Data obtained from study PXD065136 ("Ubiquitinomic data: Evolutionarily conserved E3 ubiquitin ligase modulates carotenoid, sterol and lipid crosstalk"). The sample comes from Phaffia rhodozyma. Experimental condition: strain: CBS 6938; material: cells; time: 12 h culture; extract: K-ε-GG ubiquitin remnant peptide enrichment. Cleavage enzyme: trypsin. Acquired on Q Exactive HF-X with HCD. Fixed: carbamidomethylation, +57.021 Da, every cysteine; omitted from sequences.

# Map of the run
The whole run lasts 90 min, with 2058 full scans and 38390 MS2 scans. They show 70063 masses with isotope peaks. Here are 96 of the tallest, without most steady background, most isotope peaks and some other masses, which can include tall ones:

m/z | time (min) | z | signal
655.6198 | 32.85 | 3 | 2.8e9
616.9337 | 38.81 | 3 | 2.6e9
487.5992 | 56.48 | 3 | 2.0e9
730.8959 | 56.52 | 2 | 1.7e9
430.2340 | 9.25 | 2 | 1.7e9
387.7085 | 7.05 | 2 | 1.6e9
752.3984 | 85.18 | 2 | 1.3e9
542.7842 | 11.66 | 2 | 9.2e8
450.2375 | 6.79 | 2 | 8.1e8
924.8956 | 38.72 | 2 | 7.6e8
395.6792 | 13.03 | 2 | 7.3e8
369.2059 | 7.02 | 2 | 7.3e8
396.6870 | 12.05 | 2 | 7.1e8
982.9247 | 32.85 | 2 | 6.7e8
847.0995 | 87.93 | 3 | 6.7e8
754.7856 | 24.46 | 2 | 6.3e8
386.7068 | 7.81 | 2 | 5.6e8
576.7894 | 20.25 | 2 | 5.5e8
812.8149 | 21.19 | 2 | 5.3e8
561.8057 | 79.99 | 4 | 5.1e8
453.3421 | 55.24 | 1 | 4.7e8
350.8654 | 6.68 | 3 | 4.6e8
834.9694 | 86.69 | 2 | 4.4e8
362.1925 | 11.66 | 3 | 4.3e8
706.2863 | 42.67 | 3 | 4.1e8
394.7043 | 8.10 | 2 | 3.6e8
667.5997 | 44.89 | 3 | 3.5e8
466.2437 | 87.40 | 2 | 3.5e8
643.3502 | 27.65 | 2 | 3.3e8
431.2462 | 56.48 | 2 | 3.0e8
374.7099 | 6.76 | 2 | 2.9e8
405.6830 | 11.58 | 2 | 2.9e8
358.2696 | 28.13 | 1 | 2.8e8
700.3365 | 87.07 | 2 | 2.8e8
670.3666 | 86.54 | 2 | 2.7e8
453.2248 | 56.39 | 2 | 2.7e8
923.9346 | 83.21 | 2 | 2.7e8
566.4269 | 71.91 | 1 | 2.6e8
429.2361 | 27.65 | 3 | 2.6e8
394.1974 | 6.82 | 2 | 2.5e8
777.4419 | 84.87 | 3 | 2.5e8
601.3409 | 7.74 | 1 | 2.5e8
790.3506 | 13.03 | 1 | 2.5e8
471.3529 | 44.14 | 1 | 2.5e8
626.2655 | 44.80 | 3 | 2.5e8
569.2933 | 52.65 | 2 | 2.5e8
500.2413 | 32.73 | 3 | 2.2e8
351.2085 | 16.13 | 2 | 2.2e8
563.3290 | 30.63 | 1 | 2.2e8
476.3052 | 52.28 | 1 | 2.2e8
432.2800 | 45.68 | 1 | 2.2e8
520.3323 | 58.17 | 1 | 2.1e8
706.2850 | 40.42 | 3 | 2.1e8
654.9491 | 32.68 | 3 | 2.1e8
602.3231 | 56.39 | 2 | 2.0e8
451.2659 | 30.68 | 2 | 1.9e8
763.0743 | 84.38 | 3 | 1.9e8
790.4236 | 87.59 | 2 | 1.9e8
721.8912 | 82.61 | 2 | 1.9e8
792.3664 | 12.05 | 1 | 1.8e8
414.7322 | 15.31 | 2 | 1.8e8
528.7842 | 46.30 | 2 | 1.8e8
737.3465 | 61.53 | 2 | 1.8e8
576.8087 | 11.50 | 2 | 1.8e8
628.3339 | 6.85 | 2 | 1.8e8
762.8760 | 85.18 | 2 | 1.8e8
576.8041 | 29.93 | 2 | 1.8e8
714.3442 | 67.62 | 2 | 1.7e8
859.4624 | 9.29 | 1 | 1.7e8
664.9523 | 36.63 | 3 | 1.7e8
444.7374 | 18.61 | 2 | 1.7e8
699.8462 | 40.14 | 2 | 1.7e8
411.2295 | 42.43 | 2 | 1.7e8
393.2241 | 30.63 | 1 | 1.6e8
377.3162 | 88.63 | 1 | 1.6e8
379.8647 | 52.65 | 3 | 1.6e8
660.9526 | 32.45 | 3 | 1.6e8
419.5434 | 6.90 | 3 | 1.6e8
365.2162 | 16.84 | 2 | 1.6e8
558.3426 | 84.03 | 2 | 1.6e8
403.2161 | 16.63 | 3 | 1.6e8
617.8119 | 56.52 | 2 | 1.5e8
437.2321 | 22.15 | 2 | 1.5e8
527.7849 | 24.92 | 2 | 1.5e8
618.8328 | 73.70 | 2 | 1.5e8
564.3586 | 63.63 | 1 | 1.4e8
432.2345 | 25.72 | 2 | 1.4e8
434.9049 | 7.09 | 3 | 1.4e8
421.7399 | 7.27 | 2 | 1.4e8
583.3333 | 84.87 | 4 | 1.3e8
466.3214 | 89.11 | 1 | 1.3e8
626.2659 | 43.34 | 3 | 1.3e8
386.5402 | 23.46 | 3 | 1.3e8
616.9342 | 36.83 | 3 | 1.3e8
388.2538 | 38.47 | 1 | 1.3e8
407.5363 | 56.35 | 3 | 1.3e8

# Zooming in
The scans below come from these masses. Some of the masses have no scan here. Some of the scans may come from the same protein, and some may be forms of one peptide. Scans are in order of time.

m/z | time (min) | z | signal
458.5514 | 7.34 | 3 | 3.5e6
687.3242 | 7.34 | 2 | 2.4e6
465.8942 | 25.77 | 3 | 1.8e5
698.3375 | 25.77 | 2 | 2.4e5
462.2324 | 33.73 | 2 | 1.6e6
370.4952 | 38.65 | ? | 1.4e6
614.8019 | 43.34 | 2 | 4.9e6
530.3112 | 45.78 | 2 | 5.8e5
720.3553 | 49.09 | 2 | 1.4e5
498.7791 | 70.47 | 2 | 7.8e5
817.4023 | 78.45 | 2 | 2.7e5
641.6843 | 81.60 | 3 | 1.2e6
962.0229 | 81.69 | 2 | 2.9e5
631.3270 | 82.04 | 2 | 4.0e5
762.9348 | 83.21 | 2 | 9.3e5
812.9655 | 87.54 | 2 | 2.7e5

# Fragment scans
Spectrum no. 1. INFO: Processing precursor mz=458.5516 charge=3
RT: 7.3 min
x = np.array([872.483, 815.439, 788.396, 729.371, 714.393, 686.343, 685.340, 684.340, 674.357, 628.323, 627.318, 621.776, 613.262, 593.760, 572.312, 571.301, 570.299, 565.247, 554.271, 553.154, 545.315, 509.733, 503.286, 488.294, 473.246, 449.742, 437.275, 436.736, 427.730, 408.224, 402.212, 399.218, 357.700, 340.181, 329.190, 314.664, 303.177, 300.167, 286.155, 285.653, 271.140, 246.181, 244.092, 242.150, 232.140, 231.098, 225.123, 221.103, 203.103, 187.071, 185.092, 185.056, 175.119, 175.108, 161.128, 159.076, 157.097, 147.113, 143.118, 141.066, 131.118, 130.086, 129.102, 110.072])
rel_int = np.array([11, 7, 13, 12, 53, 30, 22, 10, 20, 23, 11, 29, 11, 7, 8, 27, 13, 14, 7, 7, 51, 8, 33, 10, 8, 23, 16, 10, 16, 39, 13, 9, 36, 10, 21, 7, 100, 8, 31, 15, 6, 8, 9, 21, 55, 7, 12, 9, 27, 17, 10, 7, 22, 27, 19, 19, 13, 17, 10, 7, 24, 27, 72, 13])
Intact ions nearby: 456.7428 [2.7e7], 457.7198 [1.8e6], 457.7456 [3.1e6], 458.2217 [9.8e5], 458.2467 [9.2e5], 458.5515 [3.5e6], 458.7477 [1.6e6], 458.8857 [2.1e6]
Ranked matches:
#1 IQDDNNEK[GG]AGR - 0.99
Source protein: alpha-1,3-glucan synthase (A0A0F7SRN7, Phaffia rhodozyma)
Marked peaks: [(175.119, "y(1)"), (232.140, "y(2)"), (303.177, "y(3)"), (545.315, "y(4)"), (674.357, "y(5)"), (788.396, "y(6)"), (242.150, "b(2)"), (621.776, "y(10)-H2O²⁺"), (225.123, "b(2)-NH3")]

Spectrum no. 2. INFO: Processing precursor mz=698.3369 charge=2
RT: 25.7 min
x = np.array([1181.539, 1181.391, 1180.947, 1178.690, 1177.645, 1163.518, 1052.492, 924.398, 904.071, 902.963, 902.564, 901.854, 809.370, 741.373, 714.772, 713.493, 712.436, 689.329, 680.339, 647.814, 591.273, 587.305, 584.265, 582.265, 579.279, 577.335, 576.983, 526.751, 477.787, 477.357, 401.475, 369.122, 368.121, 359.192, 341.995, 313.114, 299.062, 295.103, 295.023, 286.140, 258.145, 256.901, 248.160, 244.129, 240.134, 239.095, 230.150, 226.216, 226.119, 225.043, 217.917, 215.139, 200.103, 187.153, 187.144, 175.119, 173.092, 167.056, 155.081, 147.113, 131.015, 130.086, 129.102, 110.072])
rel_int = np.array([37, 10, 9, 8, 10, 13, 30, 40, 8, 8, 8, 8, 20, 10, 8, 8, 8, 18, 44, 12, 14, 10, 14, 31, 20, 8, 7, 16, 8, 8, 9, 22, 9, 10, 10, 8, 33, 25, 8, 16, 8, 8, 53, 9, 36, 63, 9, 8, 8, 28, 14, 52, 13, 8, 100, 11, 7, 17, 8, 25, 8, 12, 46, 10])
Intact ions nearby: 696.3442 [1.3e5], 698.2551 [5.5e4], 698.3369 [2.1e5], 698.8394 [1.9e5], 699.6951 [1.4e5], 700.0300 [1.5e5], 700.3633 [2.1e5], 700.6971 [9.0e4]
Ranked matches:
#1 TLEKDTEAMETK - 0.99
Source protein: Prefoldin subunit 4 (A0A0F7SMZ6, Phaffia rhodozyma)
Marked peaks: [(147.113, "y(1)"), (248.160, "y(2)"), (579.279, "y(5)"), (809.370, "y(7)"), (924.398, "y(8)"), (1052.492, "y(9)"), (526.751, "y(9)²⁺"), (1181.539, "y(10)"), (591.273, "y(10)²⁺"), (647.814, "y(11)²⁺"), (215.139, "b(2)"), (587.305, "b(5)"), (129.102, "y(1)-H2O"), (130.086, "y(1)-NH3"), (230.150, "y(2)-H2O"), (359.192, "y(3)-H2O"), (1163.518, "y(10)-H2O"), (582.265, "y(10)-H2O²⁺"), (187.144, "a(2)"), (689.329, "prec-H2O²⁺"), (240.134, "int EK-H2O"), (244.129, "int KD"), (258.145, "int EK")]

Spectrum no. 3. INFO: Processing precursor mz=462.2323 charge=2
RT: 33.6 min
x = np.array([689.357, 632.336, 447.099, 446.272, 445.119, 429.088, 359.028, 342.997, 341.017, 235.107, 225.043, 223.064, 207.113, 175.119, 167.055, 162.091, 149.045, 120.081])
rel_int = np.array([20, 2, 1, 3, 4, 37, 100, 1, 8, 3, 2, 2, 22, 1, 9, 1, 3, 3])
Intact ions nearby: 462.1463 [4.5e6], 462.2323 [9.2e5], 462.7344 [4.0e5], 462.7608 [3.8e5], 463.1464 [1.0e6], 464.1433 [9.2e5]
Ranked matches:
#1 SFGGEGLTR - 0.99
Source protein: Uncharacterized protein (A0A0F7SKP0, Phaffia rhodozyma)
Marked peaks: [(175.119, "y(1)"), (446.272, "y(4)"), (632.336, "y(6)"), (689.357, "y(7)"), (235.107, "b(2)"), (207.113, "a(2)"), (120.081, "immonium F")]

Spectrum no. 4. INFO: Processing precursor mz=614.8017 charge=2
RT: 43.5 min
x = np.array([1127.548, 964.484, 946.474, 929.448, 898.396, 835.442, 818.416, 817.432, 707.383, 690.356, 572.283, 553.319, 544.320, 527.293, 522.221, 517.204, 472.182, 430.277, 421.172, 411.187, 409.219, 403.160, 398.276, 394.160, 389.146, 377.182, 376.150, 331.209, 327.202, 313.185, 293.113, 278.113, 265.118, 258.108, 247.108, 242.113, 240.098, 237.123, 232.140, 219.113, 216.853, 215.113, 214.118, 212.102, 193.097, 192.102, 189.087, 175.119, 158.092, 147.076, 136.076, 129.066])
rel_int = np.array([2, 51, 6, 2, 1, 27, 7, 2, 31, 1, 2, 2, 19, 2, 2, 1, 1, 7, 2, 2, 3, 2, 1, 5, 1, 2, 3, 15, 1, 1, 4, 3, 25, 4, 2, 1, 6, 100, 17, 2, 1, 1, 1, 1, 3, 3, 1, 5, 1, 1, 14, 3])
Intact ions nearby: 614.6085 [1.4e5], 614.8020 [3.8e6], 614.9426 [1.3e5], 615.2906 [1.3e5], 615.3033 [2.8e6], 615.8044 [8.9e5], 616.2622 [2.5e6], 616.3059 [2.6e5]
Ranked matches:
#1 TYEQYNVVGR - 0.99
Source protein: NADPH--cytochrome P450 reductase (crtR, A0A0P0K870, Phaffia rhodozyma)
Marked peaks: [(175.119, "y(1)"), (232.140, "y(2)"), (331.209, "y(3)"), (430.277, "y(4)"), (544.320, "y(5)"), (707.383, "y(6)"), (835.442, "y(7)"), (964.484, "y(8)"), (1127.548, "y(9)"), (265.118, "b(2)"), (394.160, "b(3)"), (522.221, "b(4)"), (898.396, "b(7)"), (158.092, "y(1)-NH3"), (215.113, "y(2)-NH3"), (527.293, "y(5)-NH3"), (690.356, "y(6)-NH3"), (818.416, "y(7)-NH3"), (946.474, "y(8)-H2O"), (247.108, "b(2)-H2O"), (376.150, "b(3)-H2O"), (237.123, "a(2)"), (214.118, "int NV"), (240.098, "int EQ-H2O"), (258.108, "int EQ"), (278.113, "int YN"), (293.113, "int YE"), (313.185, "int NVV"), (377.182, "int YNV"), (403.160, "int YEQ-H2O"), (421.172, "int YEQ"), (136.076, "immonium Y")]

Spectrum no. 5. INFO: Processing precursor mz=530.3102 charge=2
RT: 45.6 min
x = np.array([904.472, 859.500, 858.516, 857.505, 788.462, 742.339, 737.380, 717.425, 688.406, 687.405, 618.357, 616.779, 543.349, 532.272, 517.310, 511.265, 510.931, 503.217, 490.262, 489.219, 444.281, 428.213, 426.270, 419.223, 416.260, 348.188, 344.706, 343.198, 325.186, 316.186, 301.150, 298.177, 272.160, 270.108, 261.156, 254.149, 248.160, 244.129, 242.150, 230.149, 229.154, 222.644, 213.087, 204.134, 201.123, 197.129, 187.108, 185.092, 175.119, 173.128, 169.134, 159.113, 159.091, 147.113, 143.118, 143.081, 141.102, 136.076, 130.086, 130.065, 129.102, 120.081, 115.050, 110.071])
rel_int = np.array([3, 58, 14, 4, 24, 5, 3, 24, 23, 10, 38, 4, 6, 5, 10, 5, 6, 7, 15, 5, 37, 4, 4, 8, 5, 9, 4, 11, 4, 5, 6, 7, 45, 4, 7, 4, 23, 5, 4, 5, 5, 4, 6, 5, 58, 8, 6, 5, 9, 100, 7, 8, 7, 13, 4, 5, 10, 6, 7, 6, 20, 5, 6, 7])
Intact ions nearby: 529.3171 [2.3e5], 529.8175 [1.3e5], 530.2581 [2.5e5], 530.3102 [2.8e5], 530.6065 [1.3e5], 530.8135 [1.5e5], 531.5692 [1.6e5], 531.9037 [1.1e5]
Ranked matches:
#1 SIAAVTTAVAR - 0.99
Source protein: histidine kinase (A0A0F7SQS6, Phaffia rhodozyma)
Marked peaks: [(175.119, "y(1)"), (416.260, "y(4)"), (517.310, "y(5)"), (618.357, "y(6)"), (717.425, "y(7)"), (788.462, "y(8)"), (859.500, "y(9)"), (201.123, "b(2)"), (272.160, "b(3)"), (343.198, "b(4)"), (254.149, "b(3)-H2O"), (325.186, "b(4)-H2O"), (173.128, "a(2)"), (143.081, "int AA"), (242.150, "int AAV")]

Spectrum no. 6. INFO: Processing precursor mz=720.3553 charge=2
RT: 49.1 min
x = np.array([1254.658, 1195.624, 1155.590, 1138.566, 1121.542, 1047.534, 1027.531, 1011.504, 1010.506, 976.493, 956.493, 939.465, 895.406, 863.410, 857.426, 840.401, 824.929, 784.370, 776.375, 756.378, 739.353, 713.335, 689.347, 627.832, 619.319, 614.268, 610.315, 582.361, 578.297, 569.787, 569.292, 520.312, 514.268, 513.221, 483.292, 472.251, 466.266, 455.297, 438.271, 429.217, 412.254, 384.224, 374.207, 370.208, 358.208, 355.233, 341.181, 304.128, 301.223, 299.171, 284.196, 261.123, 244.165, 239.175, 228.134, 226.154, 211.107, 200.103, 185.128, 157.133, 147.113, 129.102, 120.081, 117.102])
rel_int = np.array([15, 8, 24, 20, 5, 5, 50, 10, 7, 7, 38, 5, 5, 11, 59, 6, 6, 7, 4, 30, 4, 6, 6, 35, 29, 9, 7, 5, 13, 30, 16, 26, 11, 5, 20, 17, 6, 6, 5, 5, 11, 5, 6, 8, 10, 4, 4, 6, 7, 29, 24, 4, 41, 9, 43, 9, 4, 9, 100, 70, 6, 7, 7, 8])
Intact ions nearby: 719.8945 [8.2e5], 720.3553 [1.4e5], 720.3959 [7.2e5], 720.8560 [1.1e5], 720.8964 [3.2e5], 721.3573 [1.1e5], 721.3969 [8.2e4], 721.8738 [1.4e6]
Ranked matches:
#1 SSFAALSSPSASAEK - 0.90
Source protein: Uncharacterized protein (A0A0F7ST80, Phaffia rhodozyma)
Marked peaks: [(147.113, "y(1)"), (689.347, "y(7)"), (776.375, "y(8)"), (863.410, "y(9)"), (976.493, "y(10)"), (1047.534, "y(11)"), (129.102, "y(1)-H2O"), (304.128, "b(3)-H2O"), (120.081, "immonium F")]
Probably mixed in: AIVQAVTHFNNPK, 2+, precursor 719.89. Ions: b(2) 185.128, y(2) 244.165, b(3) 284.196, y(3) 358.208, b(4) 412.254, y(4) 472.251, b(5) 483.292, b(6) 582.361, y(5) 619.319, y(6) 756.378, y(7) 857.426, y(8) 956.493, y(9) 1027.531, y(10) 1155.590, b(11) 1195.624, y(11) 1254.658

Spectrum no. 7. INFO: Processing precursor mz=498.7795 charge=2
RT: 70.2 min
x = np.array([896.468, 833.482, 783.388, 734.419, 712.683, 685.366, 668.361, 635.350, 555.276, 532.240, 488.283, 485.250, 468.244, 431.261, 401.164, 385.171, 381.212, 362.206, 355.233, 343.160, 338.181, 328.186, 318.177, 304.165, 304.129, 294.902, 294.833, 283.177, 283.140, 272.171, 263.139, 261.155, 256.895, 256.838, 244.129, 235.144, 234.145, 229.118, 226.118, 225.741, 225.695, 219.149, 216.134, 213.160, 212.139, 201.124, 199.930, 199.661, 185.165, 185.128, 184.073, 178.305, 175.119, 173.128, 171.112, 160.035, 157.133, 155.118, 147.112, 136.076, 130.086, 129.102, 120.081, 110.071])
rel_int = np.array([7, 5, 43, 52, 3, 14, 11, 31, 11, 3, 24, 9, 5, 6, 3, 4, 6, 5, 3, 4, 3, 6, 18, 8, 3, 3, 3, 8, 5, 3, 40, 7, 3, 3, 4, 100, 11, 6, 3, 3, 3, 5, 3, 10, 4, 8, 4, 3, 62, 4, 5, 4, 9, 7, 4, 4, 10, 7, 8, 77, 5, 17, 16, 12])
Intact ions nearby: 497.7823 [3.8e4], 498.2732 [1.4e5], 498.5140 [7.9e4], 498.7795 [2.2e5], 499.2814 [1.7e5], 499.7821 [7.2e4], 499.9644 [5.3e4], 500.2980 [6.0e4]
Ranked matches:
#1 YVVFGLGNK - 0.99
Source protein: NADPH--cytochrome P450 reductase (crtR, A0A0P0K870, Phaffia rhodozyma)
Marked peaks: [(147.112, "y(1)"), (261.155, "y(2)"), (318.177, "y(3)"), (431.261, "y(4)"), (216.134, "y(4)²⁺"), (488.283, "y(5)"), (635.350, "y(6)"), (734.419, "y(7)"), (833.482, "y(8)"), (263.139, "b(2)"), (362.206, "b(3)"), (129.102, "y(1)-H2O"), (130.086, "y(1)-NH3"), (244.129, "y(2)-NH3"), (235.144, "a(2)"), (171.112, "int GL"), (304.165, "int VFG"), (120.081, "immonium F"), (136.076, "immonium Y")]

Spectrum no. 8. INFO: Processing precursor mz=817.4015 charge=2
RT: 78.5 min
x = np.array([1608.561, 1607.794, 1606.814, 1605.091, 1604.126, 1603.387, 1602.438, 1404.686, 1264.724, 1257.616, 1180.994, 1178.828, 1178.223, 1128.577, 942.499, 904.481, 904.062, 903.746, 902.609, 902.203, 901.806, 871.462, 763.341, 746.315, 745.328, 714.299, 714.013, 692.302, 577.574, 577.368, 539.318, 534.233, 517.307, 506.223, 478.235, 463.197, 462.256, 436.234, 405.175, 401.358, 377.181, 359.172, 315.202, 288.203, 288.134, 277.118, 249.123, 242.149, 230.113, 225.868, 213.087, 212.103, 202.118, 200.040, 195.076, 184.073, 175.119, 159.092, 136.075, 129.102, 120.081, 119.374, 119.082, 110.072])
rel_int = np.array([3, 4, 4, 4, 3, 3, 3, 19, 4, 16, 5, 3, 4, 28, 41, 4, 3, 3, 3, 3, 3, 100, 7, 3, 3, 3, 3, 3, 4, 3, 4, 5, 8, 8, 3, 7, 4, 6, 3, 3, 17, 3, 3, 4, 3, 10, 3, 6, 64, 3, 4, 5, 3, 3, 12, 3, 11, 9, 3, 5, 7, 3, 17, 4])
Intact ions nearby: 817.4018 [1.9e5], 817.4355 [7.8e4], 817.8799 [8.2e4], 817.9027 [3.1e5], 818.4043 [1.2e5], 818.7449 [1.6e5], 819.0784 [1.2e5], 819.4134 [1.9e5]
Ranked matches:
#1 TQFEWAPQETQLR - 0.99
Source protein: alpha-1,3-glucan synthase (A0A0F7SRN7, Phaffia rhodozyma)
Marked peaks: [(175.119, "y(1)"), (288.203, "y(2)"), (517.307, "y(4)"), (871.462, "y(7)"), (436.234, "y(7)²⁺"), (942.499, "y(8)"), (1128.577, "y(9)"), (1257.616, "y(10)"), (1404.686, "y(11)"), (230.113, "b(2)"), (377.181, "b(3)"), (506.223, "b(4)"), (692.302, "b(5)"), (763.341, "b(6)"), (212.103, "b(2)-H2O"), (213.087, "b(2)-NH3"), (359.172, "b(3)-H2O"), (745.328, "b(6)-H2O"), (746.315, "b(6)-NH3"), (202.118, "a(2)"), (242.149, "int QL"), (249.123, "int FE-CO"), (277.118, "int FE"), (405.175, "int QFE"), (463.197, "int FEW"), (534.233, "int FEWA"), (120.081, "immonium F"), (159.092, "immonium W")]

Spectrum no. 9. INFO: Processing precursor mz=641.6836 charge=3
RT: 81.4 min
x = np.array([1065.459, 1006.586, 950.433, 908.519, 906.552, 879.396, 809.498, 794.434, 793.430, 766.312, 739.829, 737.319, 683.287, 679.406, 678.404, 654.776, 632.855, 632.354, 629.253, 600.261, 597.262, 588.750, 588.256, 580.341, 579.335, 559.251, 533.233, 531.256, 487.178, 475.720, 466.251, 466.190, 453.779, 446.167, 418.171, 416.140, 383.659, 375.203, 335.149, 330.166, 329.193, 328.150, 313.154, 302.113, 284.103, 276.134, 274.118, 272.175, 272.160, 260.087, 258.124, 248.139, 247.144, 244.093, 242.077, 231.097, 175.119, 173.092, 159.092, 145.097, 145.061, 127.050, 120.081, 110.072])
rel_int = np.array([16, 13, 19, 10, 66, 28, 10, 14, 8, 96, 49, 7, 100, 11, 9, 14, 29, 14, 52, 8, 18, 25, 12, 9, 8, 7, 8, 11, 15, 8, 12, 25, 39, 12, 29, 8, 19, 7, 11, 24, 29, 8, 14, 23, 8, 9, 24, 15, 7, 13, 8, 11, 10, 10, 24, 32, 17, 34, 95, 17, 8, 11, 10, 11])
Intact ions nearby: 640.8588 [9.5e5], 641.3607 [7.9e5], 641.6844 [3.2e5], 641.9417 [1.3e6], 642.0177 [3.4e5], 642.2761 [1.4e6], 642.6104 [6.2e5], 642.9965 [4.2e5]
Ranked matches:
#1 TAVTGVEDMLPPLQKPAR - 0.90
Source protein: Uncharacterized protein (A0A0F7ST80, Phaffia rhodozyma)
Marked peaks: [(175.119, "y(1)"), (809.498, "y(7)"), (906.552, "y(8)"), (453.779, "y(8)²⁺"), (173.092, "b(2)"), (272.160, "b(3)"), (145.097, "a(2)")]
Probably mixed in: GSDWLGDQDAIHYMCR, 3+, precursor 641.94. Ions: b(2) 145.061, b(3) 260.087, y(2) 335.149, b(4) 446.167, y(3) 466.190, b(5) 559.251, y(4) 629.253, y(5) 766.312, y(6) 879.396, y(7) 950.433, y(8) 1065.459

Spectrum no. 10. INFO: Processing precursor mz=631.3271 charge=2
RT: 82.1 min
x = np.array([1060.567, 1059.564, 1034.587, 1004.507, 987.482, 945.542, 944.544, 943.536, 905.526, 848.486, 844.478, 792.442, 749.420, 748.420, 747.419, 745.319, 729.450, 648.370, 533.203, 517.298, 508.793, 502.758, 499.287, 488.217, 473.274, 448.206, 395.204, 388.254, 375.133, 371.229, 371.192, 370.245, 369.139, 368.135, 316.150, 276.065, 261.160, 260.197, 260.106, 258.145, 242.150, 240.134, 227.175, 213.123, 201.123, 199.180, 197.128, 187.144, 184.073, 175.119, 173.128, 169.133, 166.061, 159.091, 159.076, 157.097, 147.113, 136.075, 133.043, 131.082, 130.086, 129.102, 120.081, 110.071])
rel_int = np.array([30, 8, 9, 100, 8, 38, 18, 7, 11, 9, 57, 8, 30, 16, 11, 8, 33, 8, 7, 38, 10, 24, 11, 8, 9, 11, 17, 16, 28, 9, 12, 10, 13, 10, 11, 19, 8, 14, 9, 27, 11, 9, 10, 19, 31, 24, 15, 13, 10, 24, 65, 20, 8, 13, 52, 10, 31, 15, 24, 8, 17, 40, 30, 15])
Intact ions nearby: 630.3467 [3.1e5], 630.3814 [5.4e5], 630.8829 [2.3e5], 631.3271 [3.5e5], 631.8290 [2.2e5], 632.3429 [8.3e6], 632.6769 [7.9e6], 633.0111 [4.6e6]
Ranked matches:
#1 TGVCDVIEQLK - 0.99
Source protein: histidine kinase (A0A0F7SQS6, Phaffia rhodozyma)
Marked peaks: [(147.113, "y(1)"), (260.197, "y(2)"), (388.254, "y(3)"), (517.298, "y(4)"), (729.450, "y(6)"), (844.478, "y(7)"), (1004.507, "y(8)"), (502.758, "y(8)²⁺"), (159.076, "b(2)"), (258.145, "b(3)"), (533.203, "b(5)"), (129.102, "y(1)-H2O"), (130.086, "y(1)-NH3"), (370.245, "y(3)-H2O"), (371.229, "y(3)-NH3"), (499.287, "y(4)-H2O"), (987.482, "y(8)-NH3"), (240.134, "b(3)-H2O"), (131.082, "a(2)"), (371.192, "int IEQ"), (375.133, "int VCD"), (488.217, "int CDVI"), (133.043, "immonium C(cam)")]

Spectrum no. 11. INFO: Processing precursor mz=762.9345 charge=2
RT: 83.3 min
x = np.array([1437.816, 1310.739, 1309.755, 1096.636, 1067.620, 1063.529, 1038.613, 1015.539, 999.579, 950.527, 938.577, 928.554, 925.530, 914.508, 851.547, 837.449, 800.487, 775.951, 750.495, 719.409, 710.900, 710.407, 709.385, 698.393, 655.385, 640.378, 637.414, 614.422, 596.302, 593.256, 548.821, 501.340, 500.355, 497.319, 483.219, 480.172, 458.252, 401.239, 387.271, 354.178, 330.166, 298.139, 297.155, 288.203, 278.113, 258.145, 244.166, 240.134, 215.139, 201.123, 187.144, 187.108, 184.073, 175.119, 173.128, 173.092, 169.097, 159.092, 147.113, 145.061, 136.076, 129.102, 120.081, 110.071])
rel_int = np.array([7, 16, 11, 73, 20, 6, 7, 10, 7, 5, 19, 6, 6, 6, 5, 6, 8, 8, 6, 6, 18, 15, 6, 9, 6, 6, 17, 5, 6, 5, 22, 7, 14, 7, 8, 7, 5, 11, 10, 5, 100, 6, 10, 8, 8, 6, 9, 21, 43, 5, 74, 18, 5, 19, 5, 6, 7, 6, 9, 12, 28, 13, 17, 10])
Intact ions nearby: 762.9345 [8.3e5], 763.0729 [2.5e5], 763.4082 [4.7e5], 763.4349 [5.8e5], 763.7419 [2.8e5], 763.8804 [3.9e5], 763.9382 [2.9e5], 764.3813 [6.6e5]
Ranked matches:
#1 TIDVPAQGEILQLK - 0.99
Source protein: histidine kinase (A0A0F7SQS6, Phaffia rhodozyma)
Marked peaks: [(147.113, "y(1)"), (501.340, "y(4)"), (614.422, "y(5)"), (800.487, "y(7)"), (928.554, "y(8)"), (999.579, "y(9)"), (1096.636, "y(10)"), (548.821, "y(10)²⁺"), (1310.739, "y(12)"), (215.139, "b(2)"), (330.166, "b(3)"), (129.102, "y(1)-H2O"), (187.144, "a(2)"), (169.097, "int PA"), (297.155, "int PAQ"), (354.178, "int PAQG"), (483.219, "int PAQGE"), (596.302, "int PAQGEI")]

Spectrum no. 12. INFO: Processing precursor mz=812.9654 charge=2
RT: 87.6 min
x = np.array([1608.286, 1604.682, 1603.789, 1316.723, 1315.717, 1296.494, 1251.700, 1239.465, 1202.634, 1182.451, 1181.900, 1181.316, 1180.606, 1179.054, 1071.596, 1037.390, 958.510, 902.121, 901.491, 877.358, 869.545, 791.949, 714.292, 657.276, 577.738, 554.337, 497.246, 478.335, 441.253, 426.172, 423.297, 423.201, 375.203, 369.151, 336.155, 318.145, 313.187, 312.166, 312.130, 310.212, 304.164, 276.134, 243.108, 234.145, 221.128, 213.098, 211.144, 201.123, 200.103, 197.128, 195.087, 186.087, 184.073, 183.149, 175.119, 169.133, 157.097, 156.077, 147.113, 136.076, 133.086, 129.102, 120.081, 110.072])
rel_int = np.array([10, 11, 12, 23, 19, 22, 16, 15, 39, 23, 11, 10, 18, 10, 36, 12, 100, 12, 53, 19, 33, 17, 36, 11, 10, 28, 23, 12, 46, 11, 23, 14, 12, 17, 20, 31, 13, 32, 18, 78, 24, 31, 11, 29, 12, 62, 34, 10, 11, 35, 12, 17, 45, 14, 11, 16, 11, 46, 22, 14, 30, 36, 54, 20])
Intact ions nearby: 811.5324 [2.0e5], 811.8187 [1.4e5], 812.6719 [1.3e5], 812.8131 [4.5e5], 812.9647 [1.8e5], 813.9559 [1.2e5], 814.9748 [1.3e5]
Ranked matches:
#1 IPVIMIGPGTGVAPFR - 0.90
Source protein: NADPH--cytochrome P450 reductase (crtR, A0A0P0K870, Phaffia rhodozyma)
Marked peaks: [(175.119, "y(1)"), (901.491, "y(9)"), (958.510, "y(10)"), (1071.596, "y(11)"), (1202.634, "y(12)"), (1315.717, "y(13)"), (211.144, "b(2)"), (310.212, "b(3)"), (423.297, "b(4)"), (554.337, "b(5)"), (183.149, "a(2)"), (441.253, "int PVIM"), (120.081, "immonium F"), (1316.723, "y(13) iso1")]

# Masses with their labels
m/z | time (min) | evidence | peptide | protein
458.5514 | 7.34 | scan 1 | IQDDNNEK[GG]AGR | alpha-1,3-glucan synthase (A0A0F7SRN7)
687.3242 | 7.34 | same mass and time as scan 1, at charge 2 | IQDDNNEK[GG]AGR | alpha-1,3-glucan synthase (A0A0F7SRN7)
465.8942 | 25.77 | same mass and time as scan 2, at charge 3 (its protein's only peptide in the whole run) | TLEKDTEAMETK | Prefoldin subunit 4 (A0A0F7SMZ6) (rests on one peptide)
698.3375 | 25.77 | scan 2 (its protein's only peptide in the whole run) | TLEKDTEAMETK | Prefoldin subunit 4 (A0A0F7SMZ6) (rests on one peptide)
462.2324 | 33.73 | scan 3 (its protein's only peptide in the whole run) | SFGGEGLTR | Uncharacterized protein (A0A0F7SKP0) (rests on one peptide)
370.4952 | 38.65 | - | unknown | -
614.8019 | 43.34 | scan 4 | TYEQYNVVGR | crtR
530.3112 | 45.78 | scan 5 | SIAAVTTAVAR | histidine kinase (A0A0F7SQS6)
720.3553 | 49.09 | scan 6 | SSFAALSSPSASAEK | Uncharacterized protein (A0A0F7ST80)
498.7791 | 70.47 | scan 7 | YVVFGLGNK | crtR
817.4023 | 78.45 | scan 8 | TQFEWAPQETQLR | alpha-1,3-glucan synthase (A0A0F7SRN7)
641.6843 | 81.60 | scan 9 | TAVTGVEDMLPPLQKPAR | Uncharacterized protein (A0A0F7ST80)
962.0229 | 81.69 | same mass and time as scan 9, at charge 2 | TAVTGVEDMLPPLQKPAR | Uncharacterized protein (A0A0F7ST80)
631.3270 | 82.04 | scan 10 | TGVCDVIEQLK | histidine kinase (A0A0F7SQS6)
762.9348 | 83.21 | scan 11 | TIDVPAQGEILQLK | histidine kinase (A0A0F7SQS6)
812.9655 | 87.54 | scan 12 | IPVIMIGPGTGVAPFR | crtR

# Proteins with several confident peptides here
- Scans 1 and 8: 2 peptides of alpha-1,3-glucan synthase (A0A0F7SRN7, Phaffia rhodozyma). These scans cover residues 92-104 and 1143-1153 of its 2369 residues.
- Scans 4, 7 and 12: 3 peptides of NADPH--cytochrome P450 reductase (crtR, A0A0P0K870, Phaffia rhodozyma). These scans cover residues 172-190 and 580-595 of its 747 residues.
- Scans 5, 10 and 11: 3 peptides of histidine kinase (A0A0F7SQS6, Phaffia rhodozyma). These scans cover residues 404-414, 600-613 and 1178-1188 of its 1467 residues.
- Scans 6 and 9: 2 peptides of Uncharacterized protein (A0A0F7ST80, Phaffia rhodozyma). These scans cover residues 152-169 and 254-268 of its 334 residues.